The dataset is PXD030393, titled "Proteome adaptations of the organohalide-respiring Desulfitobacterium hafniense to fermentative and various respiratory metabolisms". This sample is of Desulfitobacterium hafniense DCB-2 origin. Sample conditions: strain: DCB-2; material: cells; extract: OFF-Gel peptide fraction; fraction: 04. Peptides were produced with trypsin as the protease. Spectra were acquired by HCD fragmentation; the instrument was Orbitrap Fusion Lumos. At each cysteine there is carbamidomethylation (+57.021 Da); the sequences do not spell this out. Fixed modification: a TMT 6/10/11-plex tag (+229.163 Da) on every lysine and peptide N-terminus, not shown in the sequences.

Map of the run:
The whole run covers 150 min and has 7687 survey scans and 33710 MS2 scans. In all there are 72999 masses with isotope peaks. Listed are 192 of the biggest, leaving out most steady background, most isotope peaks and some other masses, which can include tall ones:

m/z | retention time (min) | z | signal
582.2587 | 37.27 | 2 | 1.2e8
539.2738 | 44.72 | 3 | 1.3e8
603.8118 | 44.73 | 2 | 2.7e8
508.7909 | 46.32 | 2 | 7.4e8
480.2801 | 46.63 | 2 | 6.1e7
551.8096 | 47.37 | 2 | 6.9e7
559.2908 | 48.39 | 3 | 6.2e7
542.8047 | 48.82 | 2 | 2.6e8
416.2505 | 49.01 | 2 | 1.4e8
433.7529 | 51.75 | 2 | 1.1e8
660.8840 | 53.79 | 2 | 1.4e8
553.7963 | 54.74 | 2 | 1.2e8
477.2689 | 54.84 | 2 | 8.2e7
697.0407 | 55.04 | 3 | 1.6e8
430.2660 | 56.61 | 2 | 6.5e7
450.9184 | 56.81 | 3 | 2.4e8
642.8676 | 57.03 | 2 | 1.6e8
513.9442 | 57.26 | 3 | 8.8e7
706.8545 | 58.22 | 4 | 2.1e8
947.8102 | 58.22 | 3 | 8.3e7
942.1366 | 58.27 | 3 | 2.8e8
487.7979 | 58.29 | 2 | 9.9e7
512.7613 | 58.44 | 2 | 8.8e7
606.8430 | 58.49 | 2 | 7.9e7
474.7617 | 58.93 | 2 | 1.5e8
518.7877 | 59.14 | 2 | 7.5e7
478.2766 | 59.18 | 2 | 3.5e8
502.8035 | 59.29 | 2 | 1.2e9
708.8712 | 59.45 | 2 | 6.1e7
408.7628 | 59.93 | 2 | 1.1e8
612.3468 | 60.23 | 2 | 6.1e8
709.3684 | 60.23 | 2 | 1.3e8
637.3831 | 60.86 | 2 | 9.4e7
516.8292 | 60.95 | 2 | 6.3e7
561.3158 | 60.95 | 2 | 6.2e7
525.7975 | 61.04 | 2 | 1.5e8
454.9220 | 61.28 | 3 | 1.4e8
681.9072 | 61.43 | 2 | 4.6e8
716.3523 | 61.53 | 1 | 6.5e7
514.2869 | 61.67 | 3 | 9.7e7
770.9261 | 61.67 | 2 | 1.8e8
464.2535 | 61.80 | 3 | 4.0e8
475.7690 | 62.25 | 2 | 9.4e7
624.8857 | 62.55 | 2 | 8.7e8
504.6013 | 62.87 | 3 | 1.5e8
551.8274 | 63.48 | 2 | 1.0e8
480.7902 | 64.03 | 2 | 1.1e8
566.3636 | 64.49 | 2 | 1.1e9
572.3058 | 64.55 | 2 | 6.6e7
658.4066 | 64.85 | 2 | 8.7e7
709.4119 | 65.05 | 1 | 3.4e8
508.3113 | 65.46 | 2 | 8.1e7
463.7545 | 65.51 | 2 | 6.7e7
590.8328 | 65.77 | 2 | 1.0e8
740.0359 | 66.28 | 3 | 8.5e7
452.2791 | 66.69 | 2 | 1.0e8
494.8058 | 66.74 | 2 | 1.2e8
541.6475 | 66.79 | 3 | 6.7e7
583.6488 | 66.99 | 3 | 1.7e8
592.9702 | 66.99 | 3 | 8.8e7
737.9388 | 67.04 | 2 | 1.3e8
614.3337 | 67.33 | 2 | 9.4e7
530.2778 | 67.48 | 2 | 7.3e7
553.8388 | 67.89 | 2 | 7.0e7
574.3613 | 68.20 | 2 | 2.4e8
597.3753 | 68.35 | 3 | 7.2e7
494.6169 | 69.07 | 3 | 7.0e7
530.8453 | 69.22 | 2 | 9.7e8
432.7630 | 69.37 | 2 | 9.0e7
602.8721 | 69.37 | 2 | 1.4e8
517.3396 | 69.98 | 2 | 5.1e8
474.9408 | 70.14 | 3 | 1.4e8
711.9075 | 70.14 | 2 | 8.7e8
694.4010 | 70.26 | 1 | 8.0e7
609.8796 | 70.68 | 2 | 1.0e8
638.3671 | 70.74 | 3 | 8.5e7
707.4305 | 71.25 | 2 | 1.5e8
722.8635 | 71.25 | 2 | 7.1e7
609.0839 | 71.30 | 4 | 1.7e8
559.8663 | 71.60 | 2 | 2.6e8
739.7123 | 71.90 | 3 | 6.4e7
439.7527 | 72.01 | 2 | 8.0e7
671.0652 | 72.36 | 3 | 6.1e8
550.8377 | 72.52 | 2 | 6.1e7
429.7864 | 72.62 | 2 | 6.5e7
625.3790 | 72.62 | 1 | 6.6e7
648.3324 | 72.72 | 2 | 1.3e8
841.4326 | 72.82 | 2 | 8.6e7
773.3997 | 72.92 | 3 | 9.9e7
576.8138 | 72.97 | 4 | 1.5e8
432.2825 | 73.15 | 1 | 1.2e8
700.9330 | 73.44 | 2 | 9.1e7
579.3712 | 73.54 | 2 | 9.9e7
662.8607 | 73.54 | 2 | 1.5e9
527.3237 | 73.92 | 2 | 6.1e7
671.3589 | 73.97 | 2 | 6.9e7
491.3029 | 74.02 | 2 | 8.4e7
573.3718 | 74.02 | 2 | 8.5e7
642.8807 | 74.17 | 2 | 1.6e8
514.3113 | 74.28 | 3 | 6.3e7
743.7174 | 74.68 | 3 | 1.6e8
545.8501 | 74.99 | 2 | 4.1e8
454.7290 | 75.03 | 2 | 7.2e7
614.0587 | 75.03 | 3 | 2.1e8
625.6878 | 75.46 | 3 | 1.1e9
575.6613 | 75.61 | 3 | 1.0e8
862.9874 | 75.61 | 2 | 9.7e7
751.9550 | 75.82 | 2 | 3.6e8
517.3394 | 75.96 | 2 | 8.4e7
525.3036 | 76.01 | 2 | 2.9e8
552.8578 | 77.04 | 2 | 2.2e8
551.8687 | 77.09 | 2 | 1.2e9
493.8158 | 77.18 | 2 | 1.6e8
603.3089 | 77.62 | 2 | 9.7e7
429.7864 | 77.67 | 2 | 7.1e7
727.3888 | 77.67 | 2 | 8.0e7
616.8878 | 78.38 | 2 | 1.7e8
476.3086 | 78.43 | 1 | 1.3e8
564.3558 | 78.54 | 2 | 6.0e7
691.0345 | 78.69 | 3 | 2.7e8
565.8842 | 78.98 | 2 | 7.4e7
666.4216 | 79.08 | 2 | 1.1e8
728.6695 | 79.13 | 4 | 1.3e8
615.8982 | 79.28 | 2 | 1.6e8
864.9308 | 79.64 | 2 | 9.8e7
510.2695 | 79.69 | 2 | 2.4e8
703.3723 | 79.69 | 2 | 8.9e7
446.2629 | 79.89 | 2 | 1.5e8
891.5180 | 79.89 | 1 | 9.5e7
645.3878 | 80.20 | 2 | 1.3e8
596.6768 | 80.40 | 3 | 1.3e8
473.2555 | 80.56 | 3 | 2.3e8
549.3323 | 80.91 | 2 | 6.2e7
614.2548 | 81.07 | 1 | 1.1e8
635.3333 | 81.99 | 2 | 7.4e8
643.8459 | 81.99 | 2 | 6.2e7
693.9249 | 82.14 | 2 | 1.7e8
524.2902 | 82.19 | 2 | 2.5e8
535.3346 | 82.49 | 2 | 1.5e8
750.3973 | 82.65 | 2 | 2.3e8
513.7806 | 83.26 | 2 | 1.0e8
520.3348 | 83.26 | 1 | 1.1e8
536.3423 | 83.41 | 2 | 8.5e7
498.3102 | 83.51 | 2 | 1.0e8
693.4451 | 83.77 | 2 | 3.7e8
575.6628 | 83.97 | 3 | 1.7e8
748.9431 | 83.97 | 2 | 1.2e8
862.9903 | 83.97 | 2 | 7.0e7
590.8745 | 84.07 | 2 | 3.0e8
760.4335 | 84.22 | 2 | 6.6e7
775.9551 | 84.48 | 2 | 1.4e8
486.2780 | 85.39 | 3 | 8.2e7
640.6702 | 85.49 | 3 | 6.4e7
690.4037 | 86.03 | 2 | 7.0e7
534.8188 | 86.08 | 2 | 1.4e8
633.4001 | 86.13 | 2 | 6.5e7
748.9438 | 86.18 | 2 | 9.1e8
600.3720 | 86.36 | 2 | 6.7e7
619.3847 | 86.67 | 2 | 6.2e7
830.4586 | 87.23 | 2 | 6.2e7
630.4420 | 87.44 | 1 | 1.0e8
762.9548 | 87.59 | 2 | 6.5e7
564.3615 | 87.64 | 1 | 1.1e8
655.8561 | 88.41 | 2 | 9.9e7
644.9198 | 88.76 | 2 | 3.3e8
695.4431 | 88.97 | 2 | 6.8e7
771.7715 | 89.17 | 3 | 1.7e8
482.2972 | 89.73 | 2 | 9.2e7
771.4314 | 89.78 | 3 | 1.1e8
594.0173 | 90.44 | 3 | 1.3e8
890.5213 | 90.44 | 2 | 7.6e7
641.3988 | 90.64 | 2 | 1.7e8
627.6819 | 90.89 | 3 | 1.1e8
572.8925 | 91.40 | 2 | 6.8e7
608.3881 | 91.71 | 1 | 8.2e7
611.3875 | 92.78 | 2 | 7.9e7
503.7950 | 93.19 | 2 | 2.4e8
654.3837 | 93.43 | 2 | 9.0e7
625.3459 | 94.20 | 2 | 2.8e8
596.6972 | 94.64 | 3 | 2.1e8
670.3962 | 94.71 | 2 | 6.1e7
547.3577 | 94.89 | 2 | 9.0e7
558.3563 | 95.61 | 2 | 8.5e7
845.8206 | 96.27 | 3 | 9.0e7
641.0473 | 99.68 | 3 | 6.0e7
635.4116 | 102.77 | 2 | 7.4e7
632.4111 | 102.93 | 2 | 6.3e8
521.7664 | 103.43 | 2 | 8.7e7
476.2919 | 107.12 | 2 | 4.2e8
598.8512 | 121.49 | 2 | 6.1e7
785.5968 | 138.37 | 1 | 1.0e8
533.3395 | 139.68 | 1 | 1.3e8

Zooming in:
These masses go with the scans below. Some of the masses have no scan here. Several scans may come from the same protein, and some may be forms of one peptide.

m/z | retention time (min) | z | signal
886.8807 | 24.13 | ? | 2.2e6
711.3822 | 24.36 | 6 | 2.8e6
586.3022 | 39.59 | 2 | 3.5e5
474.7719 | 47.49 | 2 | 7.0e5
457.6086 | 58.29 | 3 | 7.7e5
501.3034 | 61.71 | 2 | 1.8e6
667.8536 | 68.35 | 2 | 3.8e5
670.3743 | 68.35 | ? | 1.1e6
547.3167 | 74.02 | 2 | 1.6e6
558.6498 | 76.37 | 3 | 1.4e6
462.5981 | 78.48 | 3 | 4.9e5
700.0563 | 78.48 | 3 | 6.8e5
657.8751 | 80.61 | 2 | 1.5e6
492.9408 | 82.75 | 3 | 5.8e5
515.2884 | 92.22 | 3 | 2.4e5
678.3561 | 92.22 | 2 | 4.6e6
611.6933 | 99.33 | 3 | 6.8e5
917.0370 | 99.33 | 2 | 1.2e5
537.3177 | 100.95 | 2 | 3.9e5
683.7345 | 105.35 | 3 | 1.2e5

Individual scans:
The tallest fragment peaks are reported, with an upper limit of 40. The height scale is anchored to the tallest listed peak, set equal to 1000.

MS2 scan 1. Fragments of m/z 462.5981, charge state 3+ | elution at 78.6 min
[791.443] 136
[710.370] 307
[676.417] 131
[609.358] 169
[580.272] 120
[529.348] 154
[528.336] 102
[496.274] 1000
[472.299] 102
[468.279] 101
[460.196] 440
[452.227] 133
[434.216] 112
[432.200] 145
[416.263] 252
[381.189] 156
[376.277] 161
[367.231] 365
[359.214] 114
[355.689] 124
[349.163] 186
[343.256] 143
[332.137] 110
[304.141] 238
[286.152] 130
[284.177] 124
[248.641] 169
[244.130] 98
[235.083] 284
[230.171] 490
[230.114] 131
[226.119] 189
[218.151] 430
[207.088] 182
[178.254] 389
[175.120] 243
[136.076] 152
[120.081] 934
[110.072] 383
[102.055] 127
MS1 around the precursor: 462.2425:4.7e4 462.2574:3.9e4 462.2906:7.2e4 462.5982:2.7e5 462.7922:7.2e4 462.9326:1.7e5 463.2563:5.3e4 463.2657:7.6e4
What each peak is:
y1 +R 175.120
y3 +IQ 416.263
y4 +L 529.348
y5 +F 676.417
y6 +D 791.443
b1 +H 367.231
b2 +E 496.274
b2^2 248.641
b4 +VD 710.370
b4^2 355.689
y2-17 286.152
a2 468.279
E immonium 102.055
H immonium 110.072
F immonium 120.081
whole tag 230.171
Peptide matches:
* HEVDFLIQR	99%
Protein: ATPase (Dhaf_0055, B8FY19)

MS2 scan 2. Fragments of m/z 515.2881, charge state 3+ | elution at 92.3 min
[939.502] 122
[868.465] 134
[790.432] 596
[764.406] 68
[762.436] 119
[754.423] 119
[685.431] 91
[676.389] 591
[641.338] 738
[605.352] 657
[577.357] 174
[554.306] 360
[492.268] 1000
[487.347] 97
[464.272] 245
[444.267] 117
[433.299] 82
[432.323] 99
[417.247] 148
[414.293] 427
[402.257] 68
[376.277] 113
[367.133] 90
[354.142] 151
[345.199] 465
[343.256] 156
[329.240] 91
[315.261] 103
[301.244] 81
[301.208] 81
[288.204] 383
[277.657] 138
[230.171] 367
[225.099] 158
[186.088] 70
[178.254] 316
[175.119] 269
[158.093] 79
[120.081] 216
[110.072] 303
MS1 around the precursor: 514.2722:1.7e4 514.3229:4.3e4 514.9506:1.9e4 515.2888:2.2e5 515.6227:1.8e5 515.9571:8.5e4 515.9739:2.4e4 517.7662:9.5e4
What each peak is:
y1 +R 175.119
y2 +L 288.204
y3 +E 417.247
y4 +H 554.306
y4^2 277.657
y5 +S 641.338
y6 +I 754.423
y7 +N 868.465
y8 +A 939.502
b1 +D 345.199
b2 +F 492.268
b3 +I 605.352
b4 +A 676.389
b5 +N 790.432
y1-17 158.093
a2 464.272
a3 577.357
a5 762.436
int. AN 186.088
int. SH 225.099
int. SHE 354.142
H immonium 110.072
F immonium 120.081
whole tag 230.171
Peptide matches:
* DFIANISHELR	99%
Protein: histidine kinase (Dhaf_2285, B8FSV5)

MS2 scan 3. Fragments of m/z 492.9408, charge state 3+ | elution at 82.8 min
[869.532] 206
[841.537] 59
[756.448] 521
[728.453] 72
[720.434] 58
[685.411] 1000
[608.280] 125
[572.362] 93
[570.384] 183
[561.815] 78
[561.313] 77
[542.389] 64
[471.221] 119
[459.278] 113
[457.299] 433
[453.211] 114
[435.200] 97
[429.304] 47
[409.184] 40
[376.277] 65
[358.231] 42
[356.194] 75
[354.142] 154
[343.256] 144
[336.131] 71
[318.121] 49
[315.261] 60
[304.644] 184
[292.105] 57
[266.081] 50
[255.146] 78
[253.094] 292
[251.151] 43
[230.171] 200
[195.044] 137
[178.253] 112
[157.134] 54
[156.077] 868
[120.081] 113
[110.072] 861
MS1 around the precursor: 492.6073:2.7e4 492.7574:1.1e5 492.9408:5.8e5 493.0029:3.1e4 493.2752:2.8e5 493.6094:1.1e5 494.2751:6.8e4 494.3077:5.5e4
What each peak is:
y1 +H 156.077
y2 +V 255.146
y3 +T 356.194
y4 +D 471.221
y5 +H 608.280
y5^2 304.644
b1 +L 343.256
b2 +N 457.299
b3 +L 570.384
b4 +D 685.411
b5 +A 756.448
b6 +I 869.532
b8^2 +HD 561.313
y4-18 453.211
a1 315.261
a2 429.304
a3 542.389
a5 728.453
a6 841.537
int. IH 251.151
int. HD 253.094
int. HDT-18 336.131
int. HDT 354.142
H immonium 110.072
whole tag 230.171
b8^2 isotope 561.815
Peptide matches:
* LNLDAIHDTVH	99%
Protein: Rubrerythrin (Dhaf_4567, B8FWS0)

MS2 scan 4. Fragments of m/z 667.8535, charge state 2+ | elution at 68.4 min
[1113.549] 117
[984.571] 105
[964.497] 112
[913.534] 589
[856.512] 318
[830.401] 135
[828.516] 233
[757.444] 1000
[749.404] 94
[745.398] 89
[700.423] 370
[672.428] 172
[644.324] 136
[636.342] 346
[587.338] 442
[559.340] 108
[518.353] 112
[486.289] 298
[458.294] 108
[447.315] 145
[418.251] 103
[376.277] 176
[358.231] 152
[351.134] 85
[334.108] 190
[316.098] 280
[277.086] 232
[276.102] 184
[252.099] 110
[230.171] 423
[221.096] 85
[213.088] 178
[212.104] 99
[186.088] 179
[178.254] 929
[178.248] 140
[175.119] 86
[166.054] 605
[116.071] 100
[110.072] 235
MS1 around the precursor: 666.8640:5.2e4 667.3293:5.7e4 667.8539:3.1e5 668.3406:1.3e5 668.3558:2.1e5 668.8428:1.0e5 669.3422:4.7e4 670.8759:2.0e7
What each peak is:
y1 +M[Oxidation] 166.054
y3 +GQ 351.134
b2 +AG 358.231
b3 +Q 486.289
b4 +T 587.338
b5 +L 700.423
b6 +G 757.444
b7 +V 856.512
b8 +G 913.534
b9 +A 984.571
y2-18 276.102
y2-17 277.086
y3-17 334.108
a3 458.294
a4 559.340
a5 672.428
a7 828.516
int. GQ 186.088
whole tag 230.171
Peptide matches:
* AGQTLGVGAGQM[Oxidation]	99%
Protein: Bifunctional purine biosynthesis protein PurH (purH, B8FP05)

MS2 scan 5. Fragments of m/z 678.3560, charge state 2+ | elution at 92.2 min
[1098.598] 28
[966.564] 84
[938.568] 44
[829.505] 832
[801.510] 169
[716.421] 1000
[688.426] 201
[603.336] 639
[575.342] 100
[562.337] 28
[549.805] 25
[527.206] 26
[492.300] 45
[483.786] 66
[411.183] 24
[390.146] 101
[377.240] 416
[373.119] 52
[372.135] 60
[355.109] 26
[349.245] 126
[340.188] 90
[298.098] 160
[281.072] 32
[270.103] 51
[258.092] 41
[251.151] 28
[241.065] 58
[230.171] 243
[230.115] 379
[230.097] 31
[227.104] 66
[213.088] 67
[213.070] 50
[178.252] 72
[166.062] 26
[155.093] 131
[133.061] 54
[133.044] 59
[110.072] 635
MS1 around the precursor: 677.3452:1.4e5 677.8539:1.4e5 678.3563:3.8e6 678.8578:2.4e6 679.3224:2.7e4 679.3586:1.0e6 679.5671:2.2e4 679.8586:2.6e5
What each peak is:
y1 +N 133.061
y2 +P 230.115
y3 +C 390.146
y4 +H 527.206
b1 +F 377.240
b3 +PE 603.336
b4 +L 716.421
b5 +I 829.505
b6 +H 966.564
b6^2 483.786
y2-17 213.088
y3-18 372.135
y3-17 373.119
a1 349.245
a3 575.342
a4 688.426
a5 801.510
a6 938.568
int. PE 227.104
int. CP-28 230.097
int. IH 251.151
int. CP 258.092
int. HC-28 270.103
int. HC 298.098
int. PEL 340.188
int. IHC 411.183
H immonium 110.072
C(cam) immonium 133.044
whole tag 230.171
Peptide matches:
* FPELIHCPN	99%
Protein: Uncharacterized protein (Dhaf_3009, B8FYV9)

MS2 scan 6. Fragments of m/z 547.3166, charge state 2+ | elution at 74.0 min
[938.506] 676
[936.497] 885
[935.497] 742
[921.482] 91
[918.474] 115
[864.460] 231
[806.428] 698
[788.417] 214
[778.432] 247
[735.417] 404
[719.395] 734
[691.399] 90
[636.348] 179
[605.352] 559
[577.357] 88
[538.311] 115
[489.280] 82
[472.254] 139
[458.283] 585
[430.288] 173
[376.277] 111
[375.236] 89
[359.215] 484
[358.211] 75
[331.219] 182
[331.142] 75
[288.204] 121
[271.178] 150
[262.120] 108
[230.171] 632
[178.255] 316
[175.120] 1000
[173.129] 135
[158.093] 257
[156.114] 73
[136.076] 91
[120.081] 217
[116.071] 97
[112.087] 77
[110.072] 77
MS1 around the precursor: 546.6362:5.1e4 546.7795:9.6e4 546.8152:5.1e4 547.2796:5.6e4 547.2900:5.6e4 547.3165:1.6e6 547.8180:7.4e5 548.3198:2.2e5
What each peak is:
y1 +R 175.120
y2 +I 288.204
y3 +S 375.236
y4 +N 489.280
y5 +F 636.348
y6 +V 735.417
b1 +E 359.215
b2 +V 458.283
b3 +F 605.352
b4 +N 719.395
b5 +S 806.428
y1-17 158.093
y2-17 271.178
y3-17 358.211
y4-17 472.254
b5-18 788.417
a1 331.219
a2 430.288
a3 577.357
a4 691.399
a5 778.432
precursor-18^2 538.311
int. FN 262.120
R-17 immonium 112.087
F immonium 120.081
whole tag 230.171
Peptide matches:
* EVFNSIR	99%
Protein: Cell division protein FtsX (Dhaf_4741, B8FYY4)

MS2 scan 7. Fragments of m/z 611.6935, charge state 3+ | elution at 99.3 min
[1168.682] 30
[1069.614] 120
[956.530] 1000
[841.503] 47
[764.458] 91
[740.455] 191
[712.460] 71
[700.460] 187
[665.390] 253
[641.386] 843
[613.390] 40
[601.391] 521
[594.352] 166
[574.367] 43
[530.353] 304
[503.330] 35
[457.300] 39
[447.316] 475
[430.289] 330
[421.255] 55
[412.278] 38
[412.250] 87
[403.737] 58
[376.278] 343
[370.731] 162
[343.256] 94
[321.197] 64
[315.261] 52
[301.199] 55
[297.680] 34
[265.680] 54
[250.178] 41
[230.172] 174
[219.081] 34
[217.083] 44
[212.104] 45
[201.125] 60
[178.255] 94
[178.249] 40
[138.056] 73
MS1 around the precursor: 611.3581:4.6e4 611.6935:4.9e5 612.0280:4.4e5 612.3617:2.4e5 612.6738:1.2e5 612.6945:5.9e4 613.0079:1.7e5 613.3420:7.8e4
What each peak is:
y1 +K 376.278
y2 +A 447.316
y3 +M[Oxidation] 594.352
y3^2 297.680
y4 +A 665.390
y5 +V 764.458
b1 +L 343.256
b2 +S 430.289
b4 +PN 641.386
b5 +V 740.455
b6 +T 841.503
b7 +D 956.530
b8 +I 1069.614
b9 +V 1168.682
y3-64 530.353
y3-64^2 265.680
y4-64 601.391
y5-64 700.460
b2-18 412.278
a1 315.261
a4 613.390
a5 712.460
int. VT 201.125
int. PN 212.104
int. TD 217.083
int. AM[Oxidation] 219.081
whole tag 230.172
Peptide matches:
* LSPNVTDIVAM[Oxidation]AK	99%
Protein: Dihydroorotate dehydrogenase (pyrD, B8FT08)

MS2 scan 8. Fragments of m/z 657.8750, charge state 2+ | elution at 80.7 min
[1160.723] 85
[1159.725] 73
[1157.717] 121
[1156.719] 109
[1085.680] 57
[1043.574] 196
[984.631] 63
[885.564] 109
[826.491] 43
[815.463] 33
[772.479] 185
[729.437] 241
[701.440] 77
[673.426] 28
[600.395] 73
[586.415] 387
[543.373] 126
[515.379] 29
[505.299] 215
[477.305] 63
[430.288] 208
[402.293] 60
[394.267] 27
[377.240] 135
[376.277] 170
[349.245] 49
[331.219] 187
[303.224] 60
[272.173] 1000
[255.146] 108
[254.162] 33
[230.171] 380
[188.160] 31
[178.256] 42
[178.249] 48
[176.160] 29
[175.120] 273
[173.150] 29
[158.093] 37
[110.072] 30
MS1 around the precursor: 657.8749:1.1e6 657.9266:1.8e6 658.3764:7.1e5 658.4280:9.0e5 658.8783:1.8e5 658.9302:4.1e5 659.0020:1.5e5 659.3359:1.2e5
What each peak is:
y1 +R 175.120
y2 +P 272.173
b1 +F 377.240
b2 +Q 505.299
b6 815.463
b8 +ID 1043.574
y1-17 158.093
y2-18 254.162
y2-17 255.146
a1 349.245
a2 477.305
whole tag 230.171
Peptide matches:
* FQPVGGIDPR	99%
Protein: Peptidase M42 family protein (Dhaf_2767, B8FX72)
Probably mixed in: TVIGEPIK [z=2] - y1 376.277, b2 430.288, b3 543.373, y3 586.415, b4 600.395, b5 729.437, y5 772.479, b6 826.491, y6 885.564, y7 984.631

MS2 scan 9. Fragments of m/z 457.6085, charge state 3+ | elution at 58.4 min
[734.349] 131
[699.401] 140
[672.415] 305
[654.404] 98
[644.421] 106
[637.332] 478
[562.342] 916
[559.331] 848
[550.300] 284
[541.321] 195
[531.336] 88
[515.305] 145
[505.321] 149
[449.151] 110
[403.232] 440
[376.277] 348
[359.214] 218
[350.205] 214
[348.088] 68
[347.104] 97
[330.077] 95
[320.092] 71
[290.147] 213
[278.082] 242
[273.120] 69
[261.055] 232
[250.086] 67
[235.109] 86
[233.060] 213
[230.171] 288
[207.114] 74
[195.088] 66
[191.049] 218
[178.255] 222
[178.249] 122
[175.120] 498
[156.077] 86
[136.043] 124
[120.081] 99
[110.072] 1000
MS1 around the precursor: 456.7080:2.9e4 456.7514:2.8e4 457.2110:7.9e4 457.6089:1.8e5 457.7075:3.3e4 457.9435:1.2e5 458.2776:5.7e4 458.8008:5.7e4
What each peak is:
y1 +K 376.277
y2 +E 505.321
y3 +G 562.342
y4 +H 699.401
y4^2 350.205
b1 +E 359.214
b3 +VT 559.331
b4 +I 672.415
b3-18 541.321
b4-18 654.404
a3 531.336
a4 644.421
int. HG 195.088
H immonium 110.072
whole tag 230.171
Peptide matches:
* EVTIHGEK	99%
Protein: Beta-lactamase domain protein (Dhaf_2788, B8FX93)

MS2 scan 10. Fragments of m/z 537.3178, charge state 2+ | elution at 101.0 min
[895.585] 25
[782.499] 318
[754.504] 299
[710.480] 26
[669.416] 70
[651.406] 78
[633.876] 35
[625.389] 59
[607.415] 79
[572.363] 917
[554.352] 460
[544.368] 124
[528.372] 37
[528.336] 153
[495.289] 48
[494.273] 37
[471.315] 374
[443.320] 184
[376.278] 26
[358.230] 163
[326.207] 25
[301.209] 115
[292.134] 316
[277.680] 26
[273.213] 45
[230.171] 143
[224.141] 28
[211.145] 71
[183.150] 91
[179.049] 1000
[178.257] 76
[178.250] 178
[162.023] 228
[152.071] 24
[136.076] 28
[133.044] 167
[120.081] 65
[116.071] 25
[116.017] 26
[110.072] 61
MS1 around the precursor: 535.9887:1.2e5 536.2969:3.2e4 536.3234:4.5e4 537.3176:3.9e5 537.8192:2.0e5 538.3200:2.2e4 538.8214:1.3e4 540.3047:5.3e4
What each peak is:
y1 +C 179.049
y2 +L 292.134
b1 +A 301.209
b2 +G 358.230
b3 +L 471.315
b4 +T 572.363
b5 +P 669.416
b6 +I 782.499
b7 +L 895.585
b4-18 554.352
b5-18 651.406
a1 273.213
a3 443.320
a4 544.368
a6 754.504
int. PI-28 183.150
int. PI 211.145
C(cam) immonium 133.044
whole tag 230.171
Peptide matches:
* AGLTPILC	99%
Protein: Triosephosphate isomerase (tpiA, B8FXW1)

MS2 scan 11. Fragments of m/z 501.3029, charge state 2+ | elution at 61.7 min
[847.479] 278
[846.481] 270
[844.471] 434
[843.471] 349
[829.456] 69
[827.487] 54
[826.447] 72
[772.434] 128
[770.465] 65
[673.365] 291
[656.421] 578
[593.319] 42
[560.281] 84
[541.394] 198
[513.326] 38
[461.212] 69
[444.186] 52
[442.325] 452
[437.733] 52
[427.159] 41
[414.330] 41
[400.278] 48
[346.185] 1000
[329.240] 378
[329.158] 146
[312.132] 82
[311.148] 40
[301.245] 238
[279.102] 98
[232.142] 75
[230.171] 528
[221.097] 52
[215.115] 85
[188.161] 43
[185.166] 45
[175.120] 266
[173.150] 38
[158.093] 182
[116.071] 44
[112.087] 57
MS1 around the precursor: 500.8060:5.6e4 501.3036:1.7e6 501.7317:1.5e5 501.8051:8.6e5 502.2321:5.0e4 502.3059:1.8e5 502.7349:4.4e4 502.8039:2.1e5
What each peak is:
y1 +R 175.120
y2 +G 232.142
y3 +N 346.185
y4 +D 461.212
y5 +V 560.281
y6 +L 673.365
b1 +V 329.240
b2 +L 442.325
b3 +V 541.394
b4 +D 656.421
b5 +N 770.465
b6 +G 827.487
y1-17 158.093
y2-17 215.115
y3-17 329.158
y4-17 444.186
a1 301.245
a2 414.330
R-17 immonium 112.087
whole tag 230.171
Peptide matches:
* VLVDNGR	99%
Protein: Beta-lactamase domain protein (Dhaf_2788, B8FX93)

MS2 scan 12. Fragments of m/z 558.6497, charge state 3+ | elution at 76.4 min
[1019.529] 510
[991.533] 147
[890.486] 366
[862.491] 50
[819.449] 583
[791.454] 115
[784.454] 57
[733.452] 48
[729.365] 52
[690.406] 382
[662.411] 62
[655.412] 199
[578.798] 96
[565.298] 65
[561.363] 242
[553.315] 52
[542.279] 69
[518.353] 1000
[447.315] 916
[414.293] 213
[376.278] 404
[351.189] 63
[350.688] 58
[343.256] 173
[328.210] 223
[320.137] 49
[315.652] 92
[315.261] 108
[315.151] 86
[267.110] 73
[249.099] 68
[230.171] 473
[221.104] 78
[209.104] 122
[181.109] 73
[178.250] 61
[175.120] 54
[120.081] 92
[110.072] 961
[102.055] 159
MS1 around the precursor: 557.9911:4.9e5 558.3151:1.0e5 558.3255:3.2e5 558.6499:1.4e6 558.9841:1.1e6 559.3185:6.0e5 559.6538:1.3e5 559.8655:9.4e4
What each peak is:
y1 +K 376.278
y2 +A 447.315
y3 +A 518.353
y4 +H 655.412
y4^2 328.210
y5 +E 784.454
b1 +I 343.256
b2 +A 414.293
b3 +F 561.363
b4 +E 690.406
b5 +E 819.449
b6 +A 890.486
b7 +E 1019.529
b8^2 +H 578.798
a1 315.261
a4 662.411
a5 791.454
a6 862.491
a7 991.533
int. HA-28 181.109
int. HA 209.104
int. EH-18 249.099
int. EH 267.110
E immonium 102.055
H immonium 110.072
F immonium 120.081
whole tag 230.171
Peptide matches:
* IAFEEAEHAAK	99%
Protein: Rubrerythrin (Dhaf_4567, B8FWS0)

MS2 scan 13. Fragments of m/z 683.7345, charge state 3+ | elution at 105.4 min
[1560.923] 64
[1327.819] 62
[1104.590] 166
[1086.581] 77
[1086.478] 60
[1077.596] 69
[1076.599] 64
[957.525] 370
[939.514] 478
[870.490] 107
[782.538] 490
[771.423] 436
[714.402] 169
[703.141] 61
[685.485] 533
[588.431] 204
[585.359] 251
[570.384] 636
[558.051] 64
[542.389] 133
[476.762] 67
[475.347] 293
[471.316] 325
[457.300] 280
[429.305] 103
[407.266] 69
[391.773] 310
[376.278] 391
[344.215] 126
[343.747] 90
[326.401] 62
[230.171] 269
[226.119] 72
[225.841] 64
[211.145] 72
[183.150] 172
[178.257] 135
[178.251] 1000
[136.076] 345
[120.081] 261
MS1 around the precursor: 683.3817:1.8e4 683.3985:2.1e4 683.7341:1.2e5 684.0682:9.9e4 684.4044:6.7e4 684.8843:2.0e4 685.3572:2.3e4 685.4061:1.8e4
What each peak is:
y1 +K 376.278
y2 +V 475.347
y3 +L 588.431
y4 +P 685.485
y5 +P 782.538
y5^2 391.773
b1 +N 344.215
b2 +I 457.300
b3 +Q 585.359
b4 +E 714.402
b5 +G 771.423
b6 +V 870.490
b7 +S 957.525
b8 +F 1104.590
b7-18 939.514
b8-18 1086.581
a2 429.305
a8 1076.599
int. PL-28 183.150
int. PL 211.145
int. PPLV 407.266
F immonium 120.081
Y immonium 136.076
whole tag 230.171
a8 isotope 1077.596
Peptide matches:
* NIQEGVSFYPPLVK	99%
Protein: Phosphodiester glycosidase domain-containing protein (Dhaf_2779, B8FX84)

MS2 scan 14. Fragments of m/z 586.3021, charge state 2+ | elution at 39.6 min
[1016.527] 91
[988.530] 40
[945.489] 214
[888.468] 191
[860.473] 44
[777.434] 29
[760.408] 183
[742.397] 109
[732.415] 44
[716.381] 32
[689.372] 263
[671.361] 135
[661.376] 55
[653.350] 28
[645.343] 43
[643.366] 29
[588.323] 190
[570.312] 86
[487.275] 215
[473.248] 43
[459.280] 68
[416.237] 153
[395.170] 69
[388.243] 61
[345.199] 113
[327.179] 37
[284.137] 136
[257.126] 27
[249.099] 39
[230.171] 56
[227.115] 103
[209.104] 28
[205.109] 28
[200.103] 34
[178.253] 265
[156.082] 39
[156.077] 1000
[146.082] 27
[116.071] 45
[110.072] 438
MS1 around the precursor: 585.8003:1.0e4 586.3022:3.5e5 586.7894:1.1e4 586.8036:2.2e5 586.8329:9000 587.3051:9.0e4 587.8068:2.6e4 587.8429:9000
What each peak is:
y1 +H 156.077
y2 +A 227.115
y3 +G 284.137
b1 +D 345.199
b2 +A 416.237
b3 +A 487.275
b4 +T 588.323
b5 +T 689.372
b6 +A 760.408
b7 +Q 888.468
b8 +G 945.489
b9 +A 1016.527
y2-18 209.104
y4-17 395.170
b4-18 570.312
b5-18 671.361
b6-18 742.397
a2 388.243
a3 459.280
a5 661.376
a6 732.415
a7 860.473
a9 988.530
int. AQ 200.103
int. AQG 257.126
H immonium 110.072
whole tag 230.171
Peptide matches:
* DAATTAQGAH	99%
Protein: Phage-like element pbsx protein XkdK (Dhaf_4803, B8FZ46)

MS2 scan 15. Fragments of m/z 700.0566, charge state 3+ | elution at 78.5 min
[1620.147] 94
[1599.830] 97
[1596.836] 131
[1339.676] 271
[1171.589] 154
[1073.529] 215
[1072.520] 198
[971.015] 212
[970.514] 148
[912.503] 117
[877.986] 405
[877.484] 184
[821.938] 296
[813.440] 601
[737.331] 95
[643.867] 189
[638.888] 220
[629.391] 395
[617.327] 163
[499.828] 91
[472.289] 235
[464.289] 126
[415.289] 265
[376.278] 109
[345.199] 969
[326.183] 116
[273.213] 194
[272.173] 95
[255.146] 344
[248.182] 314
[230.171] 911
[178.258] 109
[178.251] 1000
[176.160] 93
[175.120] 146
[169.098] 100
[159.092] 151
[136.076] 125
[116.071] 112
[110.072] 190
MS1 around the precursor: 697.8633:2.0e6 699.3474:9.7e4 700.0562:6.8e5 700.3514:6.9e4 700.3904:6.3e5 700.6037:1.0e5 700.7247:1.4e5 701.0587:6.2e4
What each peak is:
y1 +R 175.120
y2 +P 272.173
y8 813.440
y11 +SGD 1072.520
y12 +V 1171.589
y14 +PA 1339.676
y16^2 +GK 877.484
b1 +N[Deamidated] 345.199
b5^2 464.289
b13^2 821.938
y2-17 255.146
y3-17 326.183
W immonium 159.092
whole tag 230.171
y11 isotope 1073.529
Peptide matches:
* N[Deamidated]GKPAVSGDGGWGIAPR	99%
Protein: Phosphodiester glycosidase domain-containing protein (Dhaf_2779, B8FX84)

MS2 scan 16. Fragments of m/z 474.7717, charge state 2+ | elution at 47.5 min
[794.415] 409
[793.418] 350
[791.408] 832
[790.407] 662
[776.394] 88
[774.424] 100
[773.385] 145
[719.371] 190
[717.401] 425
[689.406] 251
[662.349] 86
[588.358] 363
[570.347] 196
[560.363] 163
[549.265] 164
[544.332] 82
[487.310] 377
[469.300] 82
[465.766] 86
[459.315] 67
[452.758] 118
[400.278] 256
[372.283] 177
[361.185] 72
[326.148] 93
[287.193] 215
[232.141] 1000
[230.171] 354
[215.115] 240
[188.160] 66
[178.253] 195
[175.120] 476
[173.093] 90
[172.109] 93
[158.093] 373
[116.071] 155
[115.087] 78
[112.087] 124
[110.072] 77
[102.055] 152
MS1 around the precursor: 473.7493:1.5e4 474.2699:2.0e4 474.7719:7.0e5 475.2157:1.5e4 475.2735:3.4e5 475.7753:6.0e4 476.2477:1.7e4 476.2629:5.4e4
What each peak is:
y1 +R 175.120
y2 +G 232.141
y3 +E 361.185
y5 +ST 549.265
y6 +L 662.349
b1 +G 287.193
b2 +L 400.278
b3 +S 487.310
b4 +T 588.358
b5 +E 717.401
b6 +G 774.424
y1-17 158.093
y2-17 215.115
b3-18 469.300
b4-18 570.347
a2 372.283
a3 459.315
a4 560.363
a5 689.406
precursor-18^2 465.766
E immonium 102.055
R-17 immonium 112.087
whole tag 230.171
Peptide matches:
* GLSTEGR	99%
Protein: tRNA uridine 5-carboxymethylaminomethyl modification enzyme MnmG (mnmG, B8G0L2)

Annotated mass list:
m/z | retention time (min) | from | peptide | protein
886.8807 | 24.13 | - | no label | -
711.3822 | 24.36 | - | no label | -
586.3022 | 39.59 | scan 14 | DAATTAQGAH | Phage-like element pbsx protein XkdK (B8FZ46)
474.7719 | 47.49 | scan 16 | GLSTEGR | mnmG
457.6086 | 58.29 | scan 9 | EVTIHGEK | Beta-lactamase domain protein (B8FX93)
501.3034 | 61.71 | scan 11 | VLVDNGR | Beta-lactamase domain protein (B8FX93)
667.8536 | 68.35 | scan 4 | AGQTLGVGAGQM[Oxidation] | purH
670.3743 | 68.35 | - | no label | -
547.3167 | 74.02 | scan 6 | EVFNSIR | Cell division protein FtsX (B8FYY4)
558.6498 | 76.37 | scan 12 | IAFEEAEHAAK | Rubrerythrin (B8FWS0)
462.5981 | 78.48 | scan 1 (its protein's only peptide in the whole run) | HEVDFLIQR | ATPase (B8FY19) (rests on one peptide)
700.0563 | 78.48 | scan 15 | N[Deamidated]GKPAVSGDGGWGIAPR | Phosphodiester glycosidase domain-containing protein (B8FX84)
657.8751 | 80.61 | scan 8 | FQPVGGIDPR | Peptidase M42 family protein (B8FX72)
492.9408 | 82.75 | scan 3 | LNLDAIHDTVH | Rubrerythrin (B8FWS0)
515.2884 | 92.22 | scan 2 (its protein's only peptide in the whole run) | DFIANISHELR | histidine kinase (B8FSV5) (rests on one peptide)
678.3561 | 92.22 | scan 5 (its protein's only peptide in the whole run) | FPELIHCPN | Uncharacterized protein (B8FYV9) (rests on one peptide)
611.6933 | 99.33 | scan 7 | LSPNVTDIVAM[Oxidation]AK | pyrD
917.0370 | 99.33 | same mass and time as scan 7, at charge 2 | LSPNVTDIVAM[Oxidation]AK | pyrD
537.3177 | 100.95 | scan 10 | AGLTPILC | tpiA
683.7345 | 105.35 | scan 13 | NIQEGVSFYPPLVK | Phosphodiester glycosidase domain-containing protein (B8FX84)

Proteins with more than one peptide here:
- Scans 3 and 12: 2 peptides of Rubrerythrin (Dhaf_4567, B8FWS0). These scans cover residues 98-108 and 149-159 of its 181 residues.
- Scans 9 and 11: 2 peptides of Beta-lactamase domain protein (Dhaf_2788, B8FX93). These scans cover residues 384-391 and 536-542 of its 570 residues.
- Scans 13 and 15: 2 peptides of Phosphodiester glycosidase domain-containing protein (Dhaf_2779, B8FX84). These scans cover residues 210-240 of its 322 residues.